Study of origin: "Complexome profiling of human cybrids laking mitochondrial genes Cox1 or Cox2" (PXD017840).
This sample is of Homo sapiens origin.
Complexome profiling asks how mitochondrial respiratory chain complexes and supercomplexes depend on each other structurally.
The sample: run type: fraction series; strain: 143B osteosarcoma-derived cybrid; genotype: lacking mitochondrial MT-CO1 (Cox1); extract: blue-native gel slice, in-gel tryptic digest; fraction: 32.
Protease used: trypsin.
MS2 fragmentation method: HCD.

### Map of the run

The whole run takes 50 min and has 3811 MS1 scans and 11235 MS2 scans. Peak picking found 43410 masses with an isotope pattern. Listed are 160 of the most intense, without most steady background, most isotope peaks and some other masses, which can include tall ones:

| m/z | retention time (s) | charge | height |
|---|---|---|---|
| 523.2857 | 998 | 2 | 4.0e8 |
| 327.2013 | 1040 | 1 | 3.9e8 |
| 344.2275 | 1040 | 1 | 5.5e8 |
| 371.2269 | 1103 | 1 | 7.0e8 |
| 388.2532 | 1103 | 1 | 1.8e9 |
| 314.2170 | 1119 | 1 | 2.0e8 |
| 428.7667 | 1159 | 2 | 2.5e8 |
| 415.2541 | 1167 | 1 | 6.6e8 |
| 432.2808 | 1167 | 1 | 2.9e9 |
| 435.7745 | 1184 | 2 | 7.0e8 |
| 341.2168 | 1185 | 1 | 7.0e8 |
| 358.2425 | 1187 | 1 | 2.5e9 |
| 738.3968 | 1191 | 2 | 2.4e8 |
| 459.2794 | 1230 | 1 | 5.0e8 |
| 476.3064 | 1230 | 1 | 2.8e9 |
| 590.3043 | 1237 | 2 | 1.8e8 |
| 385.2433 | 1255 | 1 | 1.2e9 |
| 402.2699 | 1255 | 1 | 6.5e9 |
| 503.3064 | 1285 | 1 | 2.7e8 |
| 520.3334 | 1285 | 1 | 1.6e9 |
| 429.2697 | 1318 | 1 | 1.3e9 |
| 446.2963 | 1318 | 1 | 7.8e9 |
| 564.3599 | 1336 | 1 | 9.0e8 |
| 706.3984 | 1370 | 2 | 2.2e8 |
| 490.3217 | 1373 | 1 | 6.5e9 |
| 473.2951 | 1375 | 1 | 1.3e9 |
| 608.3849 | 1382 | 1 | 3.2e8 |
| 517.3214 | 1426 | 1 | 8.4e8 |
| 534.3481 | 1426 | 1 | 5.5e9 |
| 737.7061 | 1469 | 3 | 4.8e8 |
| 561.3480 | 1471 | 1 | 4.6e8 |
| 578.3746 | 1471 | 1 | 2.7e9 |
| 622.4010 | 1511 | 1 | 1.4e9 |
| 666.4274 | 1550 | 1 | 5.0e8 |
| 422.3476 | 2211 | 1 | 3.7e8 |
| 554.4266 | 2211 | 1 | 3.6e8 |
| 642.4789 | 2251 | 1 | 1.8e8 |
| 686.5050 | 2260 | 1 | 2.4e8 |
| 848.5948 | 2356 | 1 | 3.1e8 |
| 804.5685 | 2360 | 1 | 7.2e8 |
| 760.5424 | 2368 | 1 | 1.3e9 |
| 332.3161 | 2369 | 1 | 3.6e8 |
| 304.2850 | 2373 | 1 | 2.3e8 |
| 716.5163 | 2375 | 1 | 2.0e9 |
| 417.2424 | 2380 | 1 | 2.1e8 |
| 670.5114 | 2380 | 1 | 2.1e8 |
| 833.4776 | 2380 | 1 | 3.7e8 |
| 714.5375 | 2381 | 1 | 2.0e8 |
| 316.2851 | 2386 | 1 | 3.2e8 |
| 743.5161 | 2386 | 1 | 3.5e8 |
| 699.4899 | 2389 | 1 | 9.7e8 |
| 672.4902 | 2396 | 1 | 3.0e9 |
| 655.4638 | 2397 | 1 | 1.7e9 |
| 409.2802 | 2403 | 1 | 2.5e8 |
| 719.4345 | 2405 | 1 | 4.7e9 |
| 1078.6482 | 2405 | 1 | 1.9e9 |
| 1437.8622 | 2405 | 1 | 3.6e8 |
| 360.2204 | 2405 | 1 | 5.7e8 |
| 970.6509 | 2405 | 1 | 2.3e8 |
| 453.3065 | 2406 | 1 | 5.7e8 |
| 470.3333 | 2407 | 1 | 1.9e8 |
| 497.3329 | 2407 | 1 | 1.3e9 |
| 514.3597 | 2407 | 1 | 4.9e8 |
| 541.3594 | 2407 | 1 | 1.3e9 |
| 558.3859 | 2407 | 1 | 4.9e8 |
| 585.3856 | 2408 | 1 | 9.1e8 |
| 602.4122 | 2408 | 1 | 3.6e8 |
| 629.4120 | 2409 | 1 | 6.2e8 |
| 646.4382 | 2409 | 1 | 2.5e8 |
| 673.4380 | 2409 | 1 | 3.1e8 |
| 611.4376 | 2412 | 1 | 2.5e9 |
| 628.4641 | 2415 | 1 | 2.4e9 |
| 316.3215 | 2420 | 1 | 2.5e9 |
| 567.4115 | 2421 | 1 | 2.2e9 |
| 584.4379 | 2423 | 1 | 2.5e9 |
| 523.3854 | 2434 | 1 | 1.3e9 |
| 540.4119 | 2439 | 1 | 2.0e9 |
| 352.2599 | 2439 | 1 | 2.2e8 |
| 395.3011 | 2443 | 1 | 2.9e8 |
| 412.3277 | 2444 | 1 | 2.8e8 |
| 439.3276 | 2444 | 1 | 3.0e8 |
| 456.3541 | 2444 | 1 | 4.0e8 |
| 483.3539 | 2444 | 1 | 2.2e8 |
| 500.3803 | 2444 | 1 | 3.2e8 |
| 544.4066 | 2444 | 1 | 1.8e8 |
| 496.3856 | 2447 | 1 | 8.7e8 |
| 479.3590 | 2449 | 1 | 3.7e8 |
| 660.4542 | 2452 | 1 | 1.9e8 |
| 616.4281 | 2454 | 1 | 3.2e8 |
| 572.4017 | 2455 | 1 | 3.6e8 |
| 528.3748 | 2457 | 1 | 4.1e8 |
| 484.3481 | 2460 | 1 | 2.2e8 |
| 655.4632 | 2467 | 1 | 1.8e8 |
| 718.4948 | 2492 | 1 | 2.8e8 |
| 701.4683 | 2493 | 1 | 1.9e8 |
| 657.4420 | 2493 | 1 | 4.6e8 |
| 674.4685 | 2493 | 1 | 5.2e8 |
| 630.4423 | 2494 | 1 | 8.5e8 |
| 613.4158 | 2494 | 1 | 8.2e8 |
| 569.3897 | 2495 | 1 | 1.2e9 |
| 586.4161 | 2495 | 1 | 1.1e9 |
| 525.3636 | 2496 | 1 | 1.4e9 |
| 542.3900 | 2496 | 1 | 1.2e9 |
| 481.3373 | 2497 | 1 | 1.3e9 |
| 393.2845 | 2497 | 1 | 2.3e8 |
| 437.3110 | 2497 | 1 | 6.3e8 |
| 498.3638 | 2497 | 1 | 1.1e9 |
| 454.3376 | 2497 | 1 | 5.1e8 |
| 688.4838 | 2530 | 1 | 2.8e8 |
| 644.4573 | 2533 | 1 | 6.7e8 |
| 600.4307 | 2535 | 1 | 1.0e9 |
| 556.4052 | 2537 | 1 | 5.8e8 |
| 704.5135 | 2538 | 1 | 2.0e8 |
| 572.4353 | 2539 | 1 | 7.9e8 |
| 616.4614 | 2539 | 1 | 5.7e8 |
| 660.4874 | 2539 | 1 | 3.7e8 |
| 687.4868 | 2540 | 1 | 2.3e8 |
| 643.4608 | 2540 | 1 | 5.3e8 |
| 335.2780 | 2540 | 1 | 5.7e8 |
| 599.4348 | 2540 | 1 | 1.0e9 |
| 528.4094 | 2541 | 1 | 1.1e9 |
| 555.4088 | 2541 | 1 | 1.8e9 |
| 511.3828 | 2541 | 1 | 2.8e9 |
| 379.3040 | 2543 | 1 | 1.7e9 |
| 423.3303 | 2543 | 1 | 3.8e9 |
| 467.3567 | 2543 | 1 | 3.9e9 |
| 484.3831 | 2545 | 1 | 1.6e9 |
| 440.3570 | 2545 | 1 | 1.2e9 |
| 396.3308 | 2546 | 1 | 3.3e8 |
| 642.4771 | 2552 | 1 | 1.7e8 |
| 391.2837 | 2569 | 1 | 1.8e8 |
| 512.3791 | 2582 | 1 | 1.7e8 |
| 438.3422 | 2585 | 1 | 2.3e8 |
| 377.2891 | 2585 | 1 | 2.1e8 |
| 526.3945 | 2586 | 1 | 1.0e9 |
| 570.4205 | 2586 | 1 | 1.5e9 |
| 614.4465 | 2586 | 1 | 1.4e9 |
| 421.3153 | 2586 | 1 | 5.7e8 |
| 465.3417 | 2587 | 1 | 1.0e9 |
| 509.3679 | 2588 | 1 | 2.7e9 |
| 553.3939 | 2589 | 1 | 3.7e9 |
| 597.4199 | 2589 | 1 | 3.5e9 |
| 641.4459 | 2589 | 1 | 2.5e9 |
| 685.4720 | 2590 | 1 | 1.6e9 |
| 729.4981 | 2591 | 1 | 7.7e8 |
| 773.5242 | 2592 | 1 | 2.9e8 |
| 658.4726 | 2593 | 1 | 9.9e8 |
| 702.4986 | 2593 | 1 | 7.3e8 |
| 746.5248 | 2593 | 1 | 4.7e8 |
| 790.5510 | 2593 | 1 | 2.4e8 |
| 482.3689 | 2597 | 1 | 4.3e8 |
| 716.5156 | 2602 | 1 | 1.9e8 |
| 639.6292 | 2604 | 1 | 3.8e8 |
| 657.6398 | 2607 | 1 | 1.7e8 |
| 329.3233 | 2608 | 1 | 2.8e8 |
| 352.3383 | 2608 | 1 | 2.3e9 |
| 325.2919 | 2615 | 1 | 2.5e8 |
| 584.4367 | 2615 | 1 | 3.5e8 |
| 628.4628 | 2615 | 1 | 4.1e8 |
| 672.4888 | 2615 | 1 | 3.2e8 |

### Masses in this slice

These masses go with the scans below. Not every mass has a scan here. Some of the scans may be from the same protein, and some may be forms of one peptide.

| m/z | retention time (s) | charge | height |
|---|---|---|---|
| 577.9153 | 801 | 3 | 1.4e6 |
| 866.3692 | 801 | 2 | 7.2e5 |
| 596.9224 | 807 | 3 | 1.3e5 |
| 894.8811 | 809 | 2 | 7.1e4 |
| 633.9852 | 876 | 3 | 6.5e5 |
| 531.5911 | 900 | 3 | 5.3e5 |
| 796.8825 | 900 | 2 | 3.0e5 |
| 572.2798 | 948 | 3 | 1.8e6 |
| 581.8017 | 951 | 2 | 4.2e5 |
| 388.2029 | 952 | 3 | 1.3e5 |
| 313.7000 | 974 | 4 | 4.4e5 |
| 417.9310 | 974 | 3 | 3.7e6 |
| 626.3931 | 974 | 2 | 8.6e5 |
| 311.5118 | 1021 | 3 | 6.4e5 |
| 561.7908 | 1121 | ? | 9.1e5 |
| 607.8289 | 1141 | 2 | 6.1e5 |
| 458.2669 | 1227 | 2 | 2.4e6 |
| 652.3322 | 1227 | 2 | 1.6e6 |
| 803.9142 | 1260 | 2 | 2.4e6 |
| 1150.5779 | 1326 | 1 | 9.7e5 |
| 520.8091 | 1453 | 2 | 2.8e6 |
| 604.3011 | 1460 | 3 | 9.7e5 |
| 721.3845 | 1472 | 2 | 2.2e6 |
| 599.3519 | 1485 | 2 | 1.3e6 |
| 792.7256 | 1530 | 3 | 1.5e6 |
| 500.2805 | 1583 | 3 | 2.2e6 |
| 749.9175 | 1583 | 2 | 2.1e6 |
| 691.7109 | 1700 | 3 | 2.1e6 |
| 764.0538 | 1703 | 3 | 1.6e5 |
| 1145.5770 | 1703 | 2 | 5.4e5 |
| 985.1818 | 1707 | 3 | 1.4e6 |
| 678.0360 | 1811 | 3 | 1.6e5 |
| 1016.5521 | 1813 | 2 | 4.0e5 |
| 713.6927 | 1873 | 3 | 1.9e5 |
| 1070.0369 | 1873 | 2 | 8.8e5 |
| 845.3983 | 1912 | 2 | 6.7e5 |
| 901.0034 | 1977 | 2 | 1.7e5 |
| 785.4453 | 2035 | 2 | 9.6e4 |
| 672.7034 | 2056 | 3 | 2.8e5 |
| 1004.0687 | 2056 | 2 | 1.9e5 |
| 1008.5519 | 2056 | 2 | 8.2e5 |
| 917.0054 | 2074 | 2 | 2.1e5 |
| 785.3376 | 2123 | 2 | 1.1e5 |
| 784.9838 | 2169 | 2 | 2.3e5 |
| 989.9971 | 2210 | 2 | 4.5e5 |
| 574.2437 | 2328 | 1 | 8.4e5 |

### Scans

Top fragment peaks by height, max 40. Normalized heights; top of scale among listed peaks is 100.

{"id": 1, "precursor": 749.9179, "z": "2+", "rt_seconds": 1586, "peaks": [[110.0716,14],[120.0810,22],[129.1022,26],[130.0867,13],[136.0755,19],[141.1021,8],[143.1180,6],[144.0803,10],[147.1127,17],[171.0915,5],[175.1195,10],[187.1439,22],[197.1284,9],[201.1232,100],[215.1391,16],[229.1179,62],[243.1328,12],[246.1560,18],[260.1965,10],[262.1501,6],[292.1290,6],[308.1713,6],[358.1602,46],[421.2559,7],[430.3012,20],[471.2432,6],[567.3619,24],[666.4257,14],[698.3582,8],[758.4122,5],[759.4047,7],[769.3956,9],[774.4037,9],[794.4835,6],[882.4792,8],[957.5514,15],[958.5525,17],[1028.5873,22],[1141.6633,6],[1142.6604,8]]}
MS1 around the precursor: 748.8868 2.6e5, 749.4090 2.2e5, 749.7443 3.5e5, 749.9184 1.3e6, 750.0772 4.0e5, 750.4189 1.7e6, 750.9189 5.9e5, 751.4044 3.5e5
ID: DLELAYQVHGLLK
Match confidence: secure
From: Small ribosomal subunit protein mS39 (PTCD3, Q96EY7)
Interpreted peaks: 110.0716 (H immonium), 129.1022 (y1-H2O), 130.0867 (y1-NH3), 136.0755 (Y immonium), 147.1127 (y1), 201.1232 (a2), 215.1391 (internal LE-CO), 229.1179 (b2), 243.1328 (internal LE), 260.1965 (y2), 292.1290 (internal YQ), 308.1713 (internal HGL), 358.1602 (b3), 421.2559 (internal HGLL), 430.3012 (y4), 471.2432 (b4), 567.3619 (y5), 666.4257 (y6), 794.4835 (y7), 957.5514 (y8), 958.5525 (y8 iso1), 1028.5873 (y9), 1141.6633 (y10), 1142.6604 (y10 iso1)

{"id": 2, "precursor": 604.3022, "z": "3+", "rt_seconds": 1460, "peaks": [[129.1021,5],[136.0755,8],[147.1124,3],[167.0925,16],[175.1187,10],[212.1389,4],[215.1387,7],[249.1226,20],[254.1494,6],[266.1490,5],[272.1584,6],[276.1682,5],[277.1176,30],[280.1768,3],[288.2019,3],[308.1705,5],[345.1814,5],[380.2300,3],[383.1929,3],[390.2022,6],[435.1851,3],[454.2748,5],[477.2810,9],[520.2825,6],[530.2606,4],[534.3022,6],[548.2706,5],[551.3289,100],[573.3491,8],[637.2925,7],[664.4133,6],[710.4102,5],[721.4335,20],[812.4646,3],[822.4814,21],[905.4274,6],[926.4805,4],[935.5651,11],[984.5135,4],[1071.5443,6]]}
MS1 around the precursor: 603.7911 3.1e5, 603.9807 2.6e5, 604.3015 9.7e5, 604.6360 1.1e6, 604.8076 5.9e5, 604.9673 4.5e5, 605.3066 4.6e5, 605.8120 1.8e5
ID: [Carbamidomethyl]-HLEEAFTSEHWLVR
Match confidence: outside chance
Alternative assignments: H[Carbamidomethyl]LEEAFTSEHWLVR [outside chance]
From: Dolichyl-diphosphooligosaccharide--protein glycosyltransferase subunit STT3B (STT3B, Q8TCJ2), if the peptide is right
Interpreted peaks, taking the likeliest candidate: 167.0925 (a1), 175.1187 (y1), 280.1768 (a2), 308.1705 (b2), 573.3491 (y4), 637.2925 (b5), 710.4102 (y5), 926.4805 (y7)

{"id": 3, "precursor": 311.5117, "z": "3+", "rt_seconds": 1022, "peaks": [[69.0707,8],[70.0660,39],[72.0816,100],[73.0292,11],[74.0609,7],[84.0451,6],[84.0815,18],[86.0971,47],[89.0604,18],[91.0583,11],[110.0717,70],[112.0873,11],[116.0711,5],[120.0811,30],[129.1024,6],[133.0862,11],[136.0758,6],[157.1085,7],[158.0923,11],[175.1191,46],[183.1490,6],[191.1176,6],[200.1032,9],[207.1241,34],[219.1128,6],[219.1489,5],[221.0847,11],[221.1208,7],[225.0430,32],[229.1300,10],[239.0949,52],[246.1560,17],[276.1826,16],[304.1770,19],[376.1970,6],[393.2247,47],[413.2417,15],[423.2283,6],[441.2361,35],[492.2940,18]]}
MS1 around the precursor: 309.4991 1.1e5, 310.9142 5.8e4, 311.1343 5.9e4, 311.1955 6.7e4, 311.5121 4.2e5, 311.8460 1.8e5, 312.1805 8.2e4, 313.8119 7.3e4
ID: RFHVFAR
Match confidence: secure
From: Small ribosomal subunit protein mS39 (PTCD3, Q96EY7)
Interpreted peaks: 72.0816 (V immonium), 110.0717 (H immonium), 112.0873 (R-NH3 immonium), 120.0811 (F immonium), 157.1085 (y1-H2O), 158.0923 (y1-NH3), 175.1191 (y1), 191.1176 (internal FA-CO), 219.1128 (internal FA), 221.1208 (b3^2), 229.1300 (y2-NH3), 246.1560 (y2), 276.1826 (a2), 304.1770 (b2), 376.1970 (y3-NH3), 393.2247 (y3), 413.2417 (a3), 423.2283 (b3-H2O), 441.2361 (b3), 492.2940 (y4)

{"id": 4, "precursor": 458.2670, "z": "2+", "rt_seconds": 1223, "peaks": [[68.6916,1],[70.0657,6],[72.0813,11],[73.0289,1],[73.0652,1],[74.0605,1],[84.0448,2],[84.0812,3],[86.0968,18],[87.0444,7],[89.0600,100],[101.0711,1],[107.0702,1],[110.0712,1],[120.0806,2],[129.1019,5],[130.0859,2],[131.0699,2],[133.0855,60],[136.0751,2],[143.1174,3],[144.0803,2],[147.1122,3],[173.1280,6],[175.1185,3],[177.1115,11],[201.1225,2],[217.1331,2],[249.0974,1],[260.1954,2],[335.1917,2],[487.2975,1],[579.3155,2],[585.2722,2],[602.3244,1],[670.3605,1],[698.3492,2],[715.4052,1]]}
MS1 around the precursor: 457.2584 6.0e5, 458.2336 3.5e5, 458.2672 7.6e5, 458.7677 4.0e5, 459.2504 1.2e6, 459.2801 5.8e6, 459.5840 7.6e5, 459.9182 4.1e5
ID: TVLDQALR
Match confidence: uncertain
Alternative assignments: KNVDQAIK [outside chance]
From: Activating signal cointegrator 1 complex subunit 3 (ASCC3, Q8N3C0), if the peptide is right
Interpreted peaks, taking the likeliest candidate: 72.0813 (V immonium), 74.0605 (a1), 84.0448 (Q-NH3 immonium), 86.0968 (L/I immonium), 101.0711 (Q immonium), 173.1280 (a2), 175.1185 (y1), 201.1225 (b2), 487.2975 (y4), 602.3244 (y5), 715.4052 (y6)

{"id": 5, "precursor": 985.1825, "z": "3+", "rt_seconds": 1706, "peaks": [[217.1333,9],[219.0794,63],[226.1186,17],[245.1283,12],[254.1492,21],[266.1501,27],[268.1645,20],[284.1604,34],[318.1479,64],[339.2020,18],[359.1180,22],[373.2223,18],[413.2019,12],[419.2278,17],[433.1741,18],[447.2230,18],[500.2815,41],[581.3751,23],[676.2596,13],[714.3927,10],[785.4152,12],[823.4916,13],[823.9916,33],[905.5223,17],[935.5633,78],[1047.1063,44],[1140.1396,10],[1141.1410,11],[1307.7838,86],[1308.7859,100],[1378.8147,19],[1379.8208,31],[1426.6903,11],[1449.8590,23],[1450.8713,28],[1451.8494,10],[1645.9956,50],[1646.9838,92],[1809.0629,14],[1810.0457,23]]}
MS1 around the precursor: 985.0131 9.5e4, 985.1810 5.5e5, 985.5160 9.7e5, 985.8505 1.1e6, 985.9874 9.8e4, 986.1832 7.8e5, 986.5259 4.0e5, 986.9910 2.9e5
ID: M[Oxidation]AVDQDWPSVYPVAAPFKPSAVPLPVR
Match confidence: probable
From: Small ribosomal subunit protein mS35 (MRPS35, P82673)
Interpreted peaks: 219.0794 (b2), 254.1492 (b3-CH4SO), 266.1501 (internal PSV-H2O), 268.1645 (internal PVA), 284.1604 (internal PSV), 318.1479 (b3), 339.2020 (internal PVAA), 359.1180 (internal DQD), 373.2223 (internal PFK), 433.1741 (b4), 447.2230 (internal PSVY), 581.3751 (y5), 676.2596 (b6), 823.4916 (y16^2), 935.5633 (y9), 1307.7838 (y12), 1308.7859 (y12 iso1), 1378.8147 (y13), 1379.8208 (y13 iso1), 1449.8590 (y14), 1450.8713 (y14 iso1)

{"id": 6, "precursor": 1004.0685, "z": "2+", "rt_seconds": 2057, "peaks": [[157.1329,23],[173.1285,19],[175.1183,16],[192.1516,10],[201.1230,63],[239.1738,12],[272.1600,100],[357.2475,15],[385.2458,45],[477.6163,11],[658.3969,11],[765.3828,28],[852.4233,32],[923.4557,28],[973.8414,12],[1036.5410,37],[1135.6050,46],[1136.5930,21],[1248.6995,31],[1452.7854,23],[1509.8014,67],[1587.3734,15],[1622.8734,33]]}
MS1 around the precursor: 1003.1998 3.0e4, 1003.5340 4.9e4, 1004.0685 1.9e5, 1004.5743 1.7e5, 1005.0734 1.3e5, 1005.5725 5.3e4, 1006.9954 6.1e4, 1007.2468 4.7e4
ID: TVAIIGGFLVLASGAGELYR
Match confidence: secure
From: Transmembrane protein 101 (TMEM101, Q96IK0)
Interpreted peaks: 173.1285 (a2), 175.1183 (y1), 201.1230 (b2), 272.1600 (b3), 357.2475 (a4), 385.2458 (b4), 765.3828 (y7), 852.4233 (y8), 923.4557 (y9), 1036.5410 (y10), 1135.6050 (y11), 1248.6995 (y12), 1452.7854 (y14), 1509.8014 (y15), 1622.8734 (y16)

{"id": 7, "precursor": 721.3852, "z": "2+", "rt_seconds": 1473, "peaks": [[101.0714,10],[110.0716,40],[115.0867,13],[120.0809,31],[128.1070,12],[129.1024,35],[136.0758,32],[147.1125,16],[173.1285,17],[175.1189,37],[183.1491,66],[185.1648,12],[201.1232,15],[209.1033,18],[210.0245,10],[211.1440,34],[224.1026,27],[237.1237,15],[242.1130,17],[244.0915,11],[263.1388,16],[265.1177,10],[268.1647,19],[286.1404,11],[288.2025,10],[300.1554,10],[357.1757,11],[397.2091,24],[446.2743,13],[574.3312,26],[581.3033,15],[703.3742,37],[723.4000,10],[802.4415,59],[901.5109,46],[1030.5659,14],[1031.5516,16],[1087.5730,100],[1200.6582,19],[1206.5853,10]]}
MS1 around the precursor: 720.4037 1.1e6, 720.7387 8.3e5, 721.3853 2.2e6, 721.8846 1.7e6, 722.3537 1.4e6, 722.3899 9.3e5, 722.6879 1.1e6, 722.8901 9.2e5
ID: GSPLGEVVEQGITR
Match confidence: secure
From: Small ribosomal subunit protein mS29 (DAP3, P51398)
Interpreted peaks: 101.0714 (Q immonium), 175.1189 (y1), 183.1491 (internal PL-CO), 211.1440 (internal PL), 224.1026 (b3-H2O), 242.1130 (b3), 268.1647 (internal PLG), 286.1404 (internal GEV), 300.1554 (internal LGE), 357.1757 (internal VEQ), 397.2091 (internal PLGE), 446.2743 (y4), 574.3312 (y5), 703.3742 (y6), 802.4415 (y7), 901.5109 (y8), 1087.5730 (y10), 1200.6582 (y11)

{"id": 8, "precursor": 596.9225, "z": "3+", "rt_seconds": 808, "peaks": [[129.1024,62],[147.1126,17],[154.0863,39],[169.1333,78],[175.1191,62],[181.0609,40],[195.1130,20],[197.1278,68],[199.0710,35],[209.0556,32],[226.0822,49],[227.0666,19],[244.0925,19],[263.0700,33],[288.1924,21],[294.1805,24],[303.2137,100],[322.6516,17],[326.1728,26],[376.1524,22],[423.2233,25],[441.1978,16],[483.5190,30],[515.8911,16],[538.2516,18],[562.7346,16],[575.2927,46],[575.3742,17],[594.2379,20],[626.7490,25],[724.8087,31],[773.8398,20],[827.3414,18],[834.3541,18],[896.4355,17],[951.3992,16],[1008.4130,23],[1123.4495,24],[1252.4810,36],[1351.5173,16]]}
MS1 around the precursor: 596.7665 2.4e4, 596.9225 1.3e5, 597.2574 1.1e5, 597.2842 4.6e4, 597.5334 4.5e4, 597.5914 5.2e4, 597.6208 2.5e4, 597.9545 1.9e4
ID: ENPPVEDSSDEDD[Carbamidomethyl]KR
Match confidence: outside chance
Alternative assignments: ENPPVEDSSDED[Carbamidomethyl]DKR [outside chance]; ENPPVEDSSD[Carbamidomethyl]EDDKR [outside chance]; ENPPVEDSSDE[Carbamidomethyl]DDKR [outside chance]
From: Dolichyl-diphosphooligosaccharide--protein glycosyltransferase subunit STT3B (STT3B, Q8TCJ2), if the peptide is right
Interpreted peaks, taking the likeliest candidate: 175.1191 (y1), 226.0822 (b2-H2O), 227.0666 (b2-NH3), 244.0925 (b2), 294.1805 (internal PPV), 303.2137 (y2), 326.1728 (internal PVE), 423.2233 (internal PPVE), 441.1978 (internal PVED), 515.8911 (y13^3), 538.2516 (internal PPVED), 626.7490 (y10^2), 724.8087 (y12^2), 834.3541 (y6), 1008.4130 (y8), 1123.4495 (y9), 1252.4810 (y10)

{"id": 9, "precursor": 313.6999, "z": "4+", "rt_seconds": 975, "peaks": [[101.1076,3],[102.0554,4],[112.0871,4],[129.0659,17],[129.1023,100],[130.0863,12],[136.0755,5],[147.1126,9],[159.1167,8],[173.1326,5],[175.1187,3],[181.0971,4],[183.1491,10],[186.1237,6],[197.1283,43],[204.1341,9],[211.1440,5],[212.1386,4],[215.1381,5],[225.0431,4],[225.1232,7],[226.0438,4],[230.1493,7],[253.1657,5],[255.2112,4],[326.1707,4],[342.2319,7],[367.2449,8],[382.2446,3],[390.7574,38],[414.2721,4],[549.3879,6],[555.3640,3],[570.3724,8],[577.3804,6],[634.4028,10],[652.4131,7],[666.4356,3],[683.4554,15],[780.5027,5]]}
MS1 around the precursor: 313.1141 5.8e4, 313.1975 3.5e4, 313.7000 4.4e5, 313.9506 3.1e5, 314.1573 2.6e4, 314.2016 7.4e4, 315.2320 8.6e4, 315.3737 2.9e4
ID: EITKPLRPLGK
Match confidence: secure
From: Eukaryotic translation initiation factor 4 gamma 1 (EIF4G1, Q04637)
Interpreted peaks: 101.1076 (K immonium), 102.0554 (a1), 112.0871 (R-NH3 immonium), 129.1023 (y1-H2O), 130.0863 (y1-NH3), 147.1126 (y1), 186.1237 (y2-H2O), 204.1341 (y2), 215.1381 (a2), 225.1232 (b2-H2O), 253.1657 (y9^4), 326.1707 (b3-H2O), 342.2319 (y6^2), 367.2449 (internal PLR), 382.2446 (y7-NH3^2), 390.7574 (y7^2), 414.2721 (y4), 570.3724 (y5), 577.3804 (internal PLRPL), 634.4028 (internal PLRPLG), 666.4356 (y6-NH3), 683.4554 (y6), 780.5027 (y7)

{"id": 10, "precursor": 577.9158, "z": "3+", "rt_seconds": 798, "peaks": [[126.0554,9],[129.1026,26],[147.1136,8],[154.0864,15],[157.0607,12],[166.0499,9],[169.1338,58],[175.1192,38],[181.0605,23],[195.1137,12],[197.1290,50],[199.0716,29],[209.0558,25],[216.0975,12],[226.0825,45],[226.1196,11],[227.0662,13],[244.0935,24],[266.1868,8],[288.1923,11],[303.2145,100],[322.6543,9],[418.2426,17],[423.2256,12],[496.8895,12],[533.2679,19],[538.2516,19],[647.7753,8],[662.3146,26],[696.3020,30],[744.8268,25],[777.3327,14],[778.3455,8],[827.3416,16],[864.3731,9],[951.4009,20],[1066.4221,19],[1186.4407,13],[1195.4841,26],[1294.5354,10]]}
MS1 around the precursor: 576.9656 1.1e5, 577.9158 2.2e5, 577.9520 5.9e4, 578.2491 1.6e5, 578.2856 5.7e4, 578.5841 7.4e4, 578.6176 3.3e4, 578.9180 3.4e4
ID: ENPPVEDSSDEDDKR
Match confidence: secure
From: Dolichyl-diphosphooligosaccharide--protein glycosyltransferase subunit STT3B (STT3B, Q8TCJ2)
Interpreted peaks: 169.1338 (internal PV-CO), 175.1192 (y1), 195.1137 (internal PP), 197.1290 (internal PV), 216.0975 (a2), 226.0825 (b2-H2O), 227.0662 (b2-NH3), 244.0935 (b2), 303.2145 (y2), 322.6543 (y5-H2O^2), 418.2426 (y3), 423.2256 (internal PPVE), 496.8895 (y13^3), 533.2679 (y4), 538.2516 (internal PPVED), 647.7753 (y11^2), 662.3146 (y5), 696.3020 (y12^2), 744.8268 (y13^2), 777.3327 (y6), 864.3731 (y7), 951.4009 (y8), 1066.4221 (y9), 1195.4841 (y10), 1294.5354 (y11)

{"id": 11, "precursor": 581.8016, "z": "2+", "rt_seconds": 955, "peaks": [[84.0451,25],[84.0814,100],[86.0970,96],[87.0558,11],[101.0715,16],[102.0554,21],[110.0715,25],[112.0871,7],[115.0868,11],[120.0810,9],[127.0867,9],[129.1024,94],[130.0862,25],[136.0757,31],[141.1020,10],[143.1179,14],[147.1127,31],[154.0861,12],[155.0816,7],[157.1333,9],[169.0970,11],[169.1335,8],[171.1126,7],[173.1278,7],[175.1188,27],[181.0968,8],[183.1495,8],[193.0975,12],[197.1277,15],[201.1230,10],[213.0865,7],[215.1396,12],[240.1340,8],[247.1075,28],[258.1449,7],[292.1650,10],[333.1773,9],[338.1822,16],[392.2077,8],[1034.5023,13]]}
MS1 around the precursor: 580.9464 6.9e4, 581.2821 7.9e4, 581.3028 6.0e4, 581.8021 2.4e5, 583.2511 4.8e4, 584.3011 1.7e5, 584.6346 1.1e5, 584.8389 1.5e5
ID: KGLSSDLEGEK
Match confidence: probable
From: A-kinase anchor protein 12 (AKAP12, Q02952)
Interpreted peaks: 84.0451 (E-H2O immonium), 84.0814 (K-NH3 immonium), 86.0970 (L/I immonium), 102.0554 (E immonium), 129.1024 (y1-H2O), 130.0862 (y1-NH3), 147.1127 (y1), 169.0970 (b2-NH3), 258.1449 (y2-H2O), 333.1773 (y3), 1034.5023 (y10)

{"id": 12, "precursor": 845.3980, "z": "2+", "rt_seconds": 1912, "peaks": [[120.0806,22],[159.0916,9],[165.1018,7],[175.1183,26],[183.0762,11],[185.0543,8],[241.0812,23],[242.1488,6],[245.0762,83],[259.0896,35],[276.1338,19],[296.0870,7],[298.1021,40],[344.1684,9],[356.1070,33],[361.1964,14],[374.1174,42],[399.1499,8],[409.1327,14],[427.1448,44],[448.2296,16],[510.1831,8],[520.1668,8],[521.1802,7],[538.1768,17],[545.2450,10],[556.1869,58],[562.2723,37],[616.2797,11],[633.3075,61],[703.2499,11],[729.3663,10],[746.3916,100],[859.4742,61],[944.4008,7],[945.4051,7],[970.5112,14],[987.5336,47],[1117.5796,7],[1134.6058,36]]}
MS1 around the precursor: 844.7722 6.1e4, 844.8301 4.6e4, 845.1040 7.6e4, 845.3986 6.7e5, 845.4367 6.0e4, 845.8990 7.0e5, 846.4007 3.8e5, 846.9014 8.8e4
ID: [Gln->pyro-Glu]-QADEEFQILANSWR
Match confidence: secure
From: Dolichyl-diphosphooligosaccharide--protein glycosyltransferase subunit MAGT1 (MAGT1, Q9H0U3)
Interpreted peaks: 120.0806 (F immonium), 159.0916 (W immonium), 175.1183 (y1), 183.0762 (b2), 241.0812 (internal EE-H2O), 242.1488 (internal QI), 245.0762 (internal DE), 259.0896 (internal EE), 276.1338 (internal FQ), 298.1021 (b3), 344.1684 (y2-NH3), 356.1070 (internal DEE-H2O), 361.1964 (y2), 374.1174 (internal DEE), 399.1499 (a4), 409.1327 (b4-H2O), 427.1448 (b4), 448.2296 (y3), 538.1768 (b5-H2O), 545.2450 (y4-NH3), 556.1869 (b5), 562.2723 (y4), 616.2797 (y5-NH3), 633.3075 (y5), 703.2499 (b6), 729.3663 (y6-NH3), 746.3916 (y6), 859.4742 (y7), 944.4008 (b8), 945.4051 (b8 iso1), 970.5112 (y8-NH3), 987.5336 (y8), 1117.5796 (y9-NH3), 1134.6058 (y9)

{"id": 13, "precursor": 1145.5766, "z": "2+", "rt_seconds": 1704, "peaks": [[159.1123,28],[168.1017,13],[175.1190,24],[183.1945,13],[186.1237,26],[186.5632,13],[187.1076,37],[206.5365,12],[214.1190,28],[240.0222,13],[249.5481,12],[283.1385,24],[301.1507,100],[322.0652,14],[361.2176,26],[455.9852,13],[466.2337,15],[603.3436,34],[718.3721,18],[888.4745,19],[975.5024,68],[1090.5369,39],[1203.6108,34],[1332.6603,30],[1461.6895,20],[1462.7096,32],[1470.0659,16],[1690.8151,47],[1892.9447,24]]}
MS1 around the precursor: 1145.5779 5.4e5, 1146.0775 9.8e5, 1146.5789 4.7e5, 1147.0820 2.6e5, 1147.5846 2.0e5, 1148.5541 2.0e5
ID: SVNVSLTQEELDSGLDELSVR
Match confidence: secure
From: PALM2-AKAP2 fusion protein (PALM2AKAP2, Q9Y2D5)
Interpreted peaks: 159.1123 (a2), 175.1190 (y1), 186.1237 (internal VN-CO), 187.1076 (b2), 214.1190 (internal VN), 283.1385 (b3-H2O), 301.1507 (b3), 361.2176 (y3), 603.3436 (y5), 718.3721 (y6), 888.4745 (y8), 975.5024 (y9), 1090.5369 (y10), 1203.6108 (y11), 1332.6603 (y12), 1461.6895 (y13), 1690.8151 (y15)

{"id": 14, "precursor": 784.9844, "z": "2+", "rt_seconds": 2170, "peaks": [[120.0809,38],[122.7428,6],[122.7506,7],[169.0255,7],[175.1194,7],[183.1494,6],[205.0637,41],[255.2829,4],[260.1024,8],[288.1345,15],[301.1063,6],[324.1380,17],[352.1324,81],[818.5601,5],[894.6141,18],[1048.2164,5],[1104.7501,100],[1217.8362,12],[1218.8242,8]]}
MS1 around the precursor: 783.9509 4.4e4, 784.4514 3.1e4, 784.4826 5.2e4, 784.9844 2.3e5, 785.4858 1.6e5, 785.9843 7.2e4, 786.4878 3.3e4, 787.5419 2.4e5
ID: M[Oxidation]GFIPLPLAVLLIR
Match confidence: probable
From: Transmembrane anterior posterior transformation protein 1 homolog (TAPT1, Q6NXT6)
Interpreted peaks: 120.0809 (F immonium), 175.1194 (y1), 205.0637 (b2), 288.1345 (b3-CH4SO), 324.1380 (a3), 352.1324 (b3), 894.6141 (y8), 1104.7501 (y10), 1217.8362 (y11)

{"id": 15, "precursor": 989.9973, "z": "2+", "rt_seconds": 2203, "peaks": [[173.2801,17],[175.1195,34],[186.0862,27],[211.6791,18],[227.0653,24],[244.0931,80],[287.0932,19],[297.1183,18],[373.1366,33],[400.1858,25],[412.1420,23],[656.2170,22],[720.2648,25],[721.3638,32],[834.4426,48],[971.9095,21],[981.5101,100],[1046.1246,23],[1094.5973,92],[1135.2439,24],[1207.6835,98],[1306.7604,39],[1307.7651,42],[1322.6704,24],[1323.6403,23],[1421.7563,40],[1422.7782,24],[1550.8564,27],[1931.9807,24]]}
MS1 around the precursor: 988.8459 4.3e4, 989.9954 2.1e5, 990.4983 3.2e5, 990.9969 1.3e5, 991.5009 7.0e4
ID: DQEGQDVLLFID[Carbamidomethyl]NIFR
Match confidence: favoured
From: ATP synthase F(1) complex subunit beta, mitochondrial (ATP5F1B, P06576), if the peptide is right
Interpreted peaks: 175.1195 (y1), 186.0862 (internal GQ), 227.0653 (b2-NH3), 244.0931 (b2), 373.1366 (b3), 400.1858 (internal ID[Carbamidomethyl]N), 412.1420 (b4-H2O), 656.2170 (b6-NH3), 721.3638 (y5), 834.4426 (y6), 981.5101 (y7), 1094.5973 (y8), 1207.6835 (y9), 1306.7604 (y10), 1307.7651 (y10 iso1)

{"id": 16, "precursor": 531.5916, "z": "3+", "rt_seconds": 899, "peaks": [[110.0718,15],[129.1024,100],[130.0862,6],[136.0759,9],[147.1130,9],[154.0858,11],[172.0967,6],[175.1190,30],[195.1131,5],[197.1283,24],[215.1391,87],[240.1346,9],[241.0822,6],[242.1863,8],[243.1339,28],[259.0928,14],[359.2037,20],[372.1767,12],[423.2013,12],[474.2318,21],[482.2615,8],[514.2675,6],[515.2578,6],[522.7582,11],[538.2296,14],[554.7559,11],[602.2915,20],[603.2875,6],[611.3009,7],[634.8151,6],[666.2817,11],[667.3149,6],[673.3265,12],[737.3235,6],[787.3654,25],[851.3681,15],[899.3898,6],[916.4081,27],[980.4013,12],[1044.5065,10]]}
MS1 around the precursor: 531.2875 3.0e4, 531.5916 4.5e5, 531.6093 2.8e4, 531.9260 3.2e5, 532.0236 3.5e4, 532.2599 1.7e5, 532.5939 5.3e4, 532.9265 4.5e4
ID: LEEIKENAQDTM[Oxidation]R
Match confidence: secure
From: Torsin-1A-interacting protein 2 (TOR1AIP2, Q8NFQ8)
Interpreted peaks: 175.1190 (y1), 215.1391 (a2), 241.0822 (internal EE-H2O), 242.1863 (internal IK), 243.1339 (b2), 259.0928 (internal EE), 359.2037 (y3-CH4SO), 372.1767 (b3), 423.2013 (y3), 474.2318 (y4-CH4SO), 522.7582 (y9-CH4SO^2), 538.2296 (y4), 554.7559 (y9^2), 602.2915 (y10-H2O^2), 611.3009 (y10^2), 666.2817 (y5), 673.3265 (y6-CH4SO), 737.3235 (y6), 787.3654 (y7-CH4SO), 851.3681 (y7), 916.4081 (y8-CH4SO), 980.4013 (y8), 1044.5065 (y9-CH4SO)

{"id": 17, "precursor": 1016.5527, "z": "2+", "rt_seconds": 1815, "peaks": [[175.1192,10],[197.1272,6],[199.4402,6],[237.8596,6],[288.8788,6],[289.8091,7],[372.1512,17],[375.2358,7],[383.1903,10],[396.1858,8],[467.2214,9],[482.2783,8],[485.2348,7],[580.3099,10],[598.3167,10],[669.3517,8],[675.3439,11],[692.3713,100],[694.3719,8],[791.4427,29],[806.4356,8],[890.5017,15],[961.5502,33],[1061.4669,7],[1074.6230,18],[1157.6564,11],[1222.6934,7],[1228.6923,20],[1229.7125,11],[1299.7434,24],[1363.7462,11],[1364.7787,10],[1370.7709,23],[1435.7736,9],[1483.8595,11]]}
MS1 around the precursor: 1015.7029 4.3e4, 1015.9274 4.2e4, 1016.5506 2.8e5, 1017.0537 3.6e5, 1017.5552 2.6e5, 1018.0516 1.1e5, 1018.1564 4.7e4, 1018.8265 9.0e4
ID: DAGAGLLAAAM[Oxidation]IAVVPGYISR
Match confidence: secure
From: Dolichyl-diphosphooligosaccharide--protein glycosyltransferase subunit STT3A (STT3A, P46977)
Interpreted peaks: 175.1192 (y1), 197.1272 (internal VP), 372.1512 (b5), 375.2358 (y3), 467.2214 (b6-H2O), 485.2348 (b6), 580.3099 (b7-H2O), 598.3167 (b7), 669.3517 (b8), 675.3439 (y6-NH3), 692.3713 (y6), 791.4427 (y7), 890.5017 (y8), 961.5502 (y9), 1074.6230 (y10), 1299.7434 (y13-CH4SO), 1363.7462 (y13), 1370.7709 (y14-CH4SO), 1483.8595 (y15-CH4SO)

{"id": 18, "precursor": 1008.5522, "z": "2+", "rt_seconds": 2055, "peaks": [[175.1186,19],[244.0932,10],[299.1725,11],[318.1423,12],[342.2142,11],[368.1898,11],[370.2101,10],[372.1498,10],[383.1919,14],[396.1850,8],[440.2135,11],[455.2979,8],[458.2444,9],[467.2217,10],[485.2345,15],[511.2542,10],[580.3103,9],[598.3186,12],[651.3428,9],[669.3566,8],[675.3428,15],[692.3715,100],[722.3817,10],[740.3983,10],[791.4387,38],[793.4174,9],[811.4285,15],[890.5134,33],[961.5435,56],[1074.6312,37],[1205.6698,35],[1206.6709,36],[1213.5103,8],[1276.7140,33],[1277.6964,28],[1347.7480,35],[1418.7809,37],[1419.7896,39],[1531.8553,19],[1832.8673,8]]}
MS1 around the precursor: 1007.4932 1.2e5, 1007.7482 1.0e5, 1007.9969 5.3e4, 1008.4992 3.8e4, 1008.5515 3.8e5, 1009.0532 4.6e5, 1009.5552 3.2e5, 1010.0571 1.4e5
Against scan 17, this peptide measures about 16.00 Da lighter. The peaks in common include scan 17's b7, b8, y1, y6, y7, y8, y9 and y10. Shifted by that mass: that scan's y13 to 1347.7480.
ID: DAGAGLLAAAMIAVVPGYISR
Match confidence: secure
From: Dolichyl-diphosphooligosaccharide--protein glycosyltransferase subunit STT3A (STT3A, P46977)
Interpreted peaks: 175.1186 (y1), 244.0932 (b3), 299.1725 (internal GAGL), 318.1423 (internal PGY), 372.1498 (b5), 467.2217 (b6-H2O), 485.2345 (b6), 580.3103 (b7-H2O), 598.3186 (b7), 651.3428 (b8-H2O), 669.3566 (b8), 675.3428 (y6-NH3), 692.3715 (y6), 722.3817 (b9-H2O), 740.3983 (b9), 791.4387 (y7), 793.4174 (b10-H2O), 811.4285 (b10), 890.5134 (y8), 961.5435 (y9), 1074.6312 (y10), 1205.6698 (y11), 1206.6709 (y11 iso1), 1276.7140 (y12), 1347.7480 (y13), 1418.7809 (y14), 1419.7896 (y14 iso1), 1531.8553 (y15)

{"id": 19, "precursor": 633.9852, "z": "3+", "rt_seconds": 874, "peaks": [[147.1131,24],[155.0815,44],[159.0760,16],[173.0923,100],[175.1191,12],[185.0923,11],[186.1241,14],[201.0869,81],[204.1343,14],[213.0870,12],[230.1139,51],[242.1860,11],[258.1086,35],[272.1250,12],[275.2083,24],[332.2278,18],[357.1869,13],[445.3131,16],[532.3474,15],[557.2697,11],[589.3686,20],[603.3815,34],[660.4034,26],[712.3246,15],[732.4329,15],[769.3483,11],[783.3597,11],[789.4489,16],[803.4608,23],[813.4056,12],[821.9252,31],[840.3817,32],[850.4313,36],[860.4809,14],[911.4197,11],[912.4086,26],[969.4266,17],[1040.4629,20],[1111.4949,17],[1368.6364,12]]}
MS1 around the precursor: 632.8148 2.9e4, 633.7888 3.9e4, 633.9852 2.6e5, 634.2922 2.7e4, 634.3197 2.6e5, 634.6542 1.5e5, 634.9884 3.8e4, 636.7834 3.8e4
ID: unassigned

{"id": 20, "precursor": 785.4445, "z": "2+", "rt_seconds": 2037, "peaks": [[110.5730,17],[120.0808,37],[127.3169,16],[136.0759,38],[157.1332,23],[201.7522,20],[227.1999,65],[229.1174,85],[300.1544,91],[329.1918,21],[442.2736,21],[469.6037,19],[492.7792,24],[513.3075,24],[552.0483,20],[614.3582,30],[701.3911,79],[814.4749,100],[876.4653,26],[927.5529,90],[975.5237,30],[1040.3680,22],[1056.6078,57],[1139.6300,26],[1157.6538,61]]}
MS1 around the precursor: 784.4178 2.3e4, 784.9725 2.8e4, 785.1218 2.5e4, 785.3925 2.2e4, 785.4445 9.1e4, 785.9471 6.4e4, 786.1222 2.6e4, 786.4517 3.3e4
ID: LDALTELLSTALGPR
Match confidence: secure
From: Intermediate conductance calcium-activated potassium channel protein 4 (KCNN4, O15554)
Interpreted peaks: 229.1174 (b2), 300.1544 (b3), 329.1918 (y3), 442.2736 (y4), 513.3075 (y5), 614.3582 (y6), 701.3911 (y7), 814.4749 (y8), 927.5529 (y9), 1056.6078 (y10), 1139.6300 (y11-H2O), 1157.6538 (y11)

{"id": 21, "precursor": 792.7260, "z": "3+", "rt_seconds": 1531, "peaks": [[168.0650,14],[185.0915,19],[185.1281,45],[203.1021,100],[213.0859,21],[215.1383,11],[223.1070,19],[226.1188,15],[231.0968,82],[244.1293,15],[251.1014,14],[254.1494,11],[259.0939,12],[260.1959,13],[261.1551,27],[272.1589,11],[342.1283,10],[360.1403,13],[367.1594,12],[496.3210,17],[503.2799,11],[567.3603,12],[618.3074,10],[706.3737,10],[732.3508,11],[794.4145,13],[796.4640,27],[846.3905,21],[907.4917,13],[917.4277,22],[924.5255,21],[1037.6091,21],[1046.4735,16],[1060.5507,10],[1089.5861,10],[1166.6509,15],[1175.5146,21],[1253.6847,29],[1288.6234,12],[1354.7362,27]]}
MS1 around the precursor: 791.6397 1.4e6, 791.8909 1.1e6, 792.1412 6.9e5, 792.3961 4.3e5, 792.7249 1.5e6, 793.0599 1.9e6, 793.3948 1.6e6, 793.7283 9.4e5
ID: TEETATEM[Oxidation]LTSELQTQAHVIK
Match confidence: secure
From: A-kinase anchor protein 12 (AKAP12, Q02952)
Interpreted peaks: 203.1021 (a2), 213.0859 (b2-H2O), 215.1383 (internal LT), 231.0968 (b2), 259.0939 (internal EE), 260.1959 (y2), 342.1283 (b3-H2O), 360.1403 (b3), 496.3210 (y4), 567.3603 (y5), 796.4640 (y7), 907.4917 (y8-NH3), 924.5255 (y8), 1037.6091 (y9), 1166.6509 (y10), 1253.6847 (y11), 1354.7362 (y12)

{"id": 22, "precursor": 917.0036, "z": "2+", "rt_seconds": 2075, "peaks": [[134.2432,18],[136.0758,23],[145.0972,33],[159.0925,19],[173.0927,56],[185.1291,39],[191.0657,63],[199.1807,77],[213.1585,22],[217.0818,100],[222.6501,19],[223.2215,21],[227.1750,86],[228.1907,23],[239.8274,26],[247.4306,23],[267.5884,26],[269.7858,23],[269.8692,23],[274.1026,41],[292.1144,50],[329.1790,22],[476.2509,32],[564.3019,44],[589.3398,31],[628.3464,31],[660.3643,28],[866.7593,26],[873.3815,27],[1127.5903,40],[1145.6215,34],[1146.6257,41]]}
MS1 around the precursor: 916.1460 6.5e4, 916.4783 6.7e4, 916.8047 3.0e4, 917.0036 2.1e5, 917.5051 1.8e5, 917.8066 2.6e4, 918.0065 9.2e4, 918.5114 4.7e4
ID: LLGESVGIFGTAVILATDG
Match confidence: uncertain
From: Transmembrane protein 101 (TMEM101, Q96IK0), if the peptide is right
Interpreted peaks: 191.0657 (y2), 199.1807 (a2), 227.1750 (b2), 274.1026 (y3-H2O), 292.1144 (y3), 329.1790 (internal GTAV), 1127.5903 (b12-H2O), 1145.6215 (b12), 1146.6257 (b12 iso1)

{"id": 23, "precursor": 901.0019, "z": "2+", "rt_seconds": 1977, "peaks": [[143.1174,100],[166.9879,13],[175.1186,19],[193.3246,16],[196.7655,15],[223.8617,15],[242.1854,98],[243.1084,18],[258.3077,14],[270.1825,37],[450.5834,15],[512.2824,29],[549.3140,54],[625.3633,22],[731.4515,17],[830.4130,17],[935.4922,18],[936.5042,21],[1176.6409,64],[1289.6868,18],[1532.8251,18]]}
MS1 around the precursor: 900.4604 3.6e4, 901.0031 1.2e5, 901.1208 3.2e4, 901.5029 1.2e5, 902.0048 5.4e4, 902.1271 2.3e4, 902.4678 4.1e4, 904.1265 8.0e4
ID: [Carbamidomethyl]-LVQNIIQTAVDQFVR
Match confidence: outside chance
From: A-kinase anchor protein 12 (AKAP12, Q02952), if the peptide is right
Interpreted peaks: 143.1174 (a1), 175.1186 (y1), 242.1854 (a2), 243.1084 (internal QN), 270.1825 (b2), 512.2824 (b4), 549.3140 (y4), 625.3633 (b5), 935.4922 (y8), 1176.6409 (y10)

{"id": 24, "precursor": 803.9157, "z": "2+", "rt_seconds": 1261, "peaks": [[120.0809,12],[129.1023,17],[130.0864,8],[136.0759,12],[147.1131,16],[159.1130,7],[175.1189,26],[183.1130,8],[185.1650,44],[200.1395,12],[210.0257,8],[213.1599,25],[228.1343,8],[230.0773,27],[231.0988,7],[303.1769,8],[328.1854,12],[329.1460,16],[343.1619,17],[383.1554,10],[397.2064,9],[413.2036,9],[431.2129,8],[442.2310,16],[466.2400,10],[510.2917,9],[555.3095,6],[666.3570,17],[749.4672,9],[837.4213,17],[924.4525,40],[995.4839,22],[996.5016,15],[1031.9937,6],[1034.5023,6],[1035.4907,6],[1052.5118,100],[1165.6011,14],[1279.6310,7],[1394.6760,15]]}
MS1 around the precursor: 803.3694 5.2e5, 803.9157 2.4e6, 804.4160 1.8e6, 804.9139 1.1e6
ID: IVDNLGASGNSLYQR
Match confidence: secure
From: Superkiller complex protein 3 (SKIC3, Q6PGP7)
Interpreted peaks: 136.0759 (Y immonium), 175.1189 (y1), 185.1650 (a2), 200.1395 (internal NL-CO), 213.1599 (b2), 228.1343 (internal NL), 230.0773 (internal DN), 303.1769 (y2), 328.1854 (b3), 329.1460 (internal VDN), 343.1619 (internal DNL), 442.2310 (b4), 466.2400 (y3), 555.3095 (b5), 666.3570 (y5), 837.4213 (y7), 924.4525 (y8), 995.4839 (y9), 1034.5023 (y10-H2O), 1035.4907 (y10-NH3), 1052.5118 (y10), 1165.6011 (y11), 1279.6310 (y12), 1394.6760 (y13)

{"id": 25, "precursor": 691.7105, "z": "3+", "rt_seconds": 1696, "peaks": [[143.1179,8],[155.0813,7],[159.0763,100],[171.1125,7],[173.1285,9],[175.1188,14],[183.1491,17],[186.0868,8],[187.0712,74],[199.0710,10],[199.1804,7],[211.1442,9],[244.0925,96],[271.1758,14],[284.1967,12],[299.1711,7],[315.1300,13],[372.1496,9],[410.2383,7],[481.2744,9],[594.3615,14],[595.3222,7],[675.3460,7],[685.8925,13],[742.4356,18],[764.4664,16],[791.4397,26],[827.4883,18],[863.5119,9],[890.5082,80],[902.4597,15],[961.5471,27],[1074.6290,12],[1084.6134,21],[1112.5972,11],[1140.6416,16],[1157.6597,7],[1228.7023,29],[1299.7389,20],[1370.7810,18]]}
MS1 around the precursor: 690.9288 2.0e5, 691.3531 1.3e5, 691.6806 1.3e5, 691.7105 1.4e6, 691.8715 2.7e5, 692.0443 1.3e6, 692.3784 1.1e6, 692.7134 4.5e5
ID: unknown

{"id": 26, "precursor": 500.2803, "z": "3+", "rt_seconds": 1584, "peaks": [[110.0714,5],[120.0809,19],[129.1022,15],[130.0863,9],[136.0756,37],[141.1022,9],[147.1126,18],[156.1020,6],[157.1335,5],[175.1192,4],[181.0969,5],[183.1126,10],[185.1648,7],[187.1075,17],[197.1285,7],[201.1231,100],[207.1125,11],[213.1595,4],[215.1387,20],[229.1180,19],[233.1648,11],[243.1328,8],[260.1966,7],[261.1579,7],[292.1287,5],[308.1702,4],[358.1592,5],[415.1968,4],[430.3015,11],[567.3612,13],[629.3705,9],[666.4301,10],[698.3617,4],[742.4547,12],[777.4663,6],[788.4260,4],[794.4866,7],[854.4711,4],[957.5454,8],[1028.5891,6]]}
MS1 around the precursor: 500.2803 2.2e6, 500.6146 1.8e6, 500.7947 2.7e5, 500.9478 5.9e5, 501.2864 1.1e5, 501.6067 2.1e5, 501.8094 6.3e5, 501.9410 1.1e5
The same neutral mass as scan 1, in a different charge state and at about the same time. Shared peaks include that scan's y1, y2, y4, y5, y6, y7, y8 and y9.
ID: DLELAYQVHGLLK
Match confidence: secure
From: Small ribosomal subunit protein mS39 (PTCD3, Q96EY7)
Interpreted peaks: 110.0714 (H immonium), 129.1022 (y1-H2O), 130.0863 (y1-NH3), 136.0756 (Y immonium), 147.1126 (y1), 201.1231 (a2), 215.1387 (internal LE-CO), 229.1180 (b2), 243.1328 (internal LE), 260.1966 (y2), 292.1287 (internal YQ), 308.1702 (internal HGL), 358.1592 (b3), 430.3015 (y4), 567.3612 (y5), 666.4301 (y6), 777.4663 (y7-NH3), 794.4866 (y7), 957.5454 (y8), 1028.5891 (y9)

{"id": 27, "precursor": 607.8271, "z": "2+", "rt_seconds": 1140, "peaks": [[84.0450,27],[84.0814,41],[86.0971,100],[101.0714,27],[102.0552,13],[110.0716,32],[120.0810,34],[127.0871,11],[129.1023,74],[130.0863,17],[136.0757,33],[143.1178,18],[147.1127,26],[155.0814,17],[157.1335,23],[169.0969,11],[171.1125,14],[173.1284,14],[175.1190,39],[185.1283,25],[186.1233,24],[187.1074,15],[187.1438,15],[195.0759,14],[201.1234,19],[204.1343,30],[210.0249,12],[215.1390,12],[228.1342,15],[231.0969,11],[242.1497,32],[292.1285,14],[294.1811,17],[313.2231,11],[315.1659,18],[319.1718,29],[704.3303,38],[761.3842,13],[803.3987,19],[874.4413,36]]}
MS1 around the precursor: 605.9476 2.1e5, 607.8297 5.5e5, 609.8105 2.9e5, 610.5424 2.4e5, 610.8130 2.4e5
ID: ALGVAVGGGVDGSR
Match confidence: secure
From: Syntaxin-18 (STX18, Q9P2W9)
Interpreted peaks: 86.0971 (L/I immonium), 157.1335 (a2), 175.1190 (y1), 185.1283 (b2), 228.1342 (internal GVA), 242.1497 (b3), 319.1718 (y3), 704.3303 (y8), 803.3987 (y9), 874.4413 (y10)

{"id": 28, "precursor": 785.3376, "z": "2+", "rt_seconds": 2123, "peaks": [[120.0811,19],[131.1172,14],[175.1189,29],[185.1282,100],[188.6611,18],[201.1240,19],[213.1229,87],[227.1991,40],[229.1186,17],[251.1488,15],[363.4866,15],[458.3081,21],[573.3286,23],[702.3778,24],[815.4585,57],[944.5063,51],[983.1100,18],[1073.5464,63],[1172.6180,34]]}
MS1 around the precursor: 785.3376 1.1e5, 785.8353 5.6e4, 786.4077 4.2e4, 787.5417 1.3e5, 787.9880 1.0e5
ID: no reliable match

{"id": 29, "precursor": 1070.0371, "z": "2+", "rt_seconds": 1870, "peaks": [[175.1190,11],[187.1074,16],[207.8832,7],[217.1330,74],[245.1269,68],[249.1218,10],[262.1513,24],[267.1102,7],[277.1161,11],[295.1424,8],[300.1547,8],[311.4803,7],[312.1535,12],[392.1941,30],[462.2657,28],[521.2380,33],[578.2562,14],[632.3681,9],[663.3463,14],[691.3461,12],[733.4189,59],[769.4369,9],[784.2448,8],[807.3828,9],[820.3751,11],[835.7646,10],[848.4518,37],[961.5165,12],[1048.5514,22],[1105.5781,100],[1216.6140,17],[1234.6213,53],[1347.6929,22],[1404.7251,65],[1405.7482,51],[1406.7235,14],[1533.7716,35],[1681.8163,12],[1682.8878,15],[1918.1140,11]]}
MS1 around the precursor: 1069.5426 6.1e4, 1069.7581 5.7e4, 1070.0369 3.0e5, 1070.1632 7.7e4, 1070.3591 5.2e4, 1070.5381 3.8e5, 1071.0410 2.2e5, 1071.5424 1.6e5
ID: DVPFFEGLEGSIDTGITVSR
Match confidence: secure
From: A-kinase anchor protein 12 (AKAP12, Q02952)
Interpreted peaks: 175.1190 (y1), 187.1074 (a2), 245.1269 (y2-NH3), 249.1218 (internal FE-CO), 262.1513 (y2), 277.1161 (internal FE), 295.1424 (internal FF), 300.1547 (internal EGL), 312.1535 (b3), 392.1941 (internal PFF), 462.2657 (y4), 521.2380 (internal PFFE), 578.2562 (internal PFFEG), 632.3681 (y6), 691.3461 (internal PFFEGL), 733.4189 (y7), 848.4518 (y8), 961.5165 (y9), 1048.5514 (y10), 1105.5781 (y11), 1216.6140 (y12-H2O), 1234.6213 (y12), 1347.6929 (y13), 1404.7251 (y14), 1533.7716 (y15)

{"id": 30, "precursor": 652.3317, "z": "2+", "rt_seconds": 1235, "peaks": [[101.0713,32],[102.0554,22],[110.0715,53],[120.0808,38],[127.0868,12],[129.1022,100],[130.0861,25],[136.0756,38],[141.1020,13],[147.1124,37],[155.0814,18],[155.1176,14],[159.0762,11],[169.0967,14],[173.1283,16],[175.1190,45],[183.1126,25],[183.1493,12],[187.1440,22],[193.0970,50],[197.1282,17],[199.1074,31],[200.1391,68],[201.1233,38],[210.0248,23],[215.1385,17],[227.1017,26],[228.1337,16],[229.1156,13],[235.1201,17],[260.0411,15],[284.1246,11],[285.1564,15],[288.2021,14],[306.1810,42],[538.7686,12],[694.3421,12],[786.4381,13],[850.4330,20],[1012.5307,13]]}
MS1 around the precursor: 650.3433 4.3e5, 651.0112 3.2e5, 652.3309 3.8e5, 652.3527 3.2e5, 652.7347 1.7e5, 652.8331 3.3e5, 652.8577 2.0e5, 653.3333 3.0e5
ID: NLPEGVAM[Oxidation]EVTK
Match confidence: probable
From: Small ribosomal subunit protein uS10m (MRPS10, P82664)
Interpreted peaks: 102.0554 (E immonium), 129.1022 (y1-H2O), 130.0861 (y1-NH3), 147.1124 (y1), 200.1391 (a2), 228.1337 (b2), 538.7686 (y10^2), 694.3421 (y6), 786.4381 (y8-CH4SO), 850.4330 (y8), 1012.5307 (y10-CH4SO)

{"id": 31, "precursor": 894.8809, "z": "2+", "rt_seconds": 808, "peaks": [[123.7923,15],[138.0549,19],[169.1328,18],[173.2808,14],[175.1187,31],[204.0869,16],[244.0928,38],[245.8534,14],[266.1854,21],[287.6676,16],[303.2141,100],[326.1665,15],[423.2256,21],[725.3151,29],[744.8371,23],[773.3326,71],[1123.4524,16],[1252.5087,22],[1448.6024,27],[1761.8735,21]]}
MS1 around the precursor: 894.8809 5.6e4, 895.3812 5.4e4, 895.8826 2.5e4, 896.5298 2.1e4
ID: ENPPVEDSSDEDD[Carbamidomethyl]KR
Match confidence: outside chance
Alternative assignments: ENPPVED[Carbamidomethyl]SSDEDDKR [outside chance]; ENPPVEDSSDED[Carbamidomethyl]DKR [outside chance]; ENPPVEDSSD[Carbamidomethyl]EDDKR [outside chance]
From: Dolichyl-diphosphooligosaccharide--protein glycosyltransferase subunit STT3B (STT3B, Q8TCJ2), if the peptide is right
Interpreted peaks, taking the likeliest candidate: 175.1187 (y1), 244.0928 (b2), 303.2141 (y2), 423.2256 (internal PPVE), 773.3326 (y13^2), 1123.4524 (y9), 1252.5087 (y10), 1448.6024 (y12)

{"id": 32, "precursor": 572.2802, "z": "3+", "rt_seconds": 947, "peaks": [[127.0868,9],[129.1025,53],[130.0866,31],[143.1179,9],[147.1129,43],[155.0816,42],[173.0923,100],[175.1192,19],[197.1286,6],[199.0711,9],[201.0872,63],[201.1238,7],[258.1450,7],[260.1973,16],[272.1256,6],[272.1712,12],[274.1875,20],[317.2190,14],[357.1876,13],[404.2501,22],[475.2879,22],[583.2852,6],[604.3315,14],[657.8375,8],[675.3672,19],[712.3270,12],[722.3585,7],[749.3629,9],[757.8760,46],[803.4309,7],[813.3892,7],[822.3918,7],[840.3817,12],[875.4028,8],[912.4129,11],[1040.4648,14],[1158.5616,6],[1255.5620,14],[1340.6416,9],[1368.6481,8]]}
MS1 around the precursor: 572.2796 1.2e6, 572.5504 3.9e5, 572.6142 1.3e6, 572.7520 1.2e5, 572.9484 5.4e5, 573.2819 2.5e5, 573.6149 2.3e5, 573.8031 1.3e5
ID: AEAERPEEQAEASGLK
Match confidence: secure
From: A-kinase anchor protein 12 (AKAP12, Q02952)
Interpreted peaks: 129.1025 (y1-H2O), 130.0866 (y1-NH3), 147.1129 (y1), 173.0923 (a2), 201.0872 (b2), 258.1450 (internal SGL), 260.1973 (y2), 272.1256 (b3), 317.2190 (y3), 357.1876 (internal AER), 404.2501 (y4), 475.2879 (y5), 604.3315 (y6), 657.8375 (y12^2), 675.3672 (y7), 722.3585 (y13^2), 749.3629 (y14-NH3^2), 757.8760 (y14^2), 803.4309 (y8), 813.3892 (y15-H2O^2), 822.3918 (y15^2), 912.4129 (b8), 1040.4648 (b9), 1158.5616 (y11)

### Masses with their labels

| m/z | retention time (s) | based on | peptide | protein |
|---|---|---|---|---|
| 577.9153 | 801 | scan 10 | ENPPVEDSSDEDDKR | STT3B |
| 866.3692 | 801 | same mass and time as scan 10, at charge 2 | ENPPVEDSSDEDDKR | STT3B |
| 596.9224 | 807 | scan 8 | ENPPVEDSSDEDD[Carbamidomethyl]KR (only a guess) | STT3B, if the peptide is right |
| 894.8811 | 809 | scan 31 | ENPPVEDSSDEDD[Carbamidomethyl]KR (only a guess) | STT3B, if the peptide is right |
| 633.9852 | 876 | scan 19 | unknown | - |
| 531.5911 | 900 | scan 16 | LEEIKENAQDTM[Oxidation]R | TOR1AIP2 |
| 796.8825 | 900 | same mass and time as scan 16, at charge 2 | LEEIKENAQDTM[Oxidation]R | TOR1AIP2 |
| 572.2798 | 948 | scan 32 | AEAERPEEQAEASGLK | AKAP12 |
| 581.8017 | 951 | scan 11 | KGLSSDLEGEK | AKAP12 |
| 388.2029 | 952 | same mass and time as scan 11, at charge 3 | KGLSSDLEGEK | AKAP12 |
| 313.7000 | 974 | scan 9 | EITKPLRPLGK | EIF4G1 |
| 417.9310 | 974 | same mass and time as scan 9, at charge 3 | EITKPLRPLGK | EIF4G1 |
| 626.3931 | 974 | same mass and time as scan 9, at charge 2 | EITKPLRPLGK | EIF4G1 |
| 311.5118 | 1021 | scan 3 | RFHVFAR | PTCD3 |
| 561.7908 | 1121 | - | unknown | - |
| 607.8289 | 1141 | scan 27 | ALGVAVGGGVDGSR | STX18 |
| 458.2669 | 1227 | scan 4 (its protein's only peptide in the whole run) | TVLDQALR (only a guess) | ASCC3, if the peptide is right (rests on one peptide) |
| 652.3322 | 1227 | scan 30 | NLPEGVAM[Oxidation]EVTK | MRPS10 |
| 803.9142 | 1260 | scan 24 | IVDNLGASGNSLYQR | SKIC3 |
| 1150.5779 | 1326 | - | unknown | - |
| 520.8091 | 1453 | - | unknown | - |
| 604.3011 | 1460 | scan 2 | [Carbamidomethyl]-HLEEAFTSEHWLVR (only a guess) | STT3B, if the peptide is right |
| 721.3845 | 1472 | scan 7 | GSPLGEVVEQGITR | DAP3 |
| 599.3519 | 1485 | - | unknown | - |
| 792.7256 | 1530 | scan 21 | TEETATEM[Oxidation]LTSELQTQAHVIK | AKAP12 |
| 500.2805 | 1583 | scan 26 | DLELAYQVHGLLK | PTCD3 |
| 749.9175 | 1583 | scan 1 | DLELAYQVHGLLK | PTCD3 |
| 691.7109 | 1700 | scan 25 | unknown | - |
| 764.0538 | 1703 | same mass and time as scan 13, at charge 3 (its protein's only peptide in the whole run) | SVNVSLTQEELDSGLDELSVR | PALM2AKAP2 (rests on one peptide) |
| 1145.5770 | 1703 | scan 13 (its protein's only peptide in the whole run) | SVNVSLTQEELDSGLDELSVR | PALM2AKAP2 (rests on one peptide) |
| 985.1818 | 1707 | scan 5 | M[Oxidation]AVDQDWPSVYPVAAPFKPSAVPLPVR | MRPS35 |
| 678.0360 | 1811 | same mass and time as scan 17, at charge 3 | DAGAGLLAAAM[Oxidation]IAVVPGYISR | STT3A |
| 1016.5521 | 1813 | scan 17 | DAGAGLLAAAM[Oxidation]IAVVPGYISR | STT3A |
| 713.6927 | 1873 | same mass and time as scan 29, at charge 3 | DVPFFEGLEGSIDTGITVSR | AKAP12 |
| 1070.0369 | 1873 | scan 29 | DVPFFEGLEGSIDTGITVSR | AKAP12 |
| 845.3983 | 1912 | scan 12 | [Gln->pyro-Glu]-QADEEFQILANSWR | MAGT1 |
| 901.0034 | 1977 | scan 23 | [Carbamidomethyl]-LVQNIIQTAVDQFVR (only a guess) | AKAP12, if the peptide is right |
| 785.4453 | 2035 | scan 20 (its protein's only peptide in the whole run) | LDALTELLSTALGPR | KCNN4 (rests on one peptide) |
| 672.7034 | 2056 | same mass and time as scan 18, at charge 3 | DAGAGLLAAAMIAVVPGYISR | STT3A |
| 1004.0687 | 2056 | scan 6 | TVAIIGGFLVLASGAGELYR | TMEM101 |
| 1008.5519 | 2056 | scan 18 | DAGAGLLAAAMIAVVPGYISR | STT3A |
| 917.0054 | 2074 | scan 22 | LLGESVGIFGTAVILATDG (uncertain) | TMEM101, if the peptide is right |
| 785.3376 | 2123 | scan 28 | unknown | - |
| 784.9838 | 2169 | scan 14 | M[Oxidation]GFIPLPLAVLLIR | TAPT1 |
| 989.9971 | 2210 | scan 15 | DQEGQDVLLFID[Carbamidomethyl]NIFR (uncertain) | ATP5F1B, if the peptide is right |
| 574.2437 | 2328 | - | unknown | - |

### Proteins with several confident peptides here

- Scans 1, 3 and 26: 2 peptides of Small ribosomal subunit protein mS39 (PTCD3, Q96EY7). These scans cover residues 344-350 and 428-440 of its 689 residues.
- Scans 11, 21, 29 and 32: 4 peptides of A-kinase anchor protein 12 (AKAP12, Q02952). These scans cover residues 1072-1087, 1277-1296, 1494-1504 and 1564-1584 of its 1782 residues. Scan 23 may belong here too.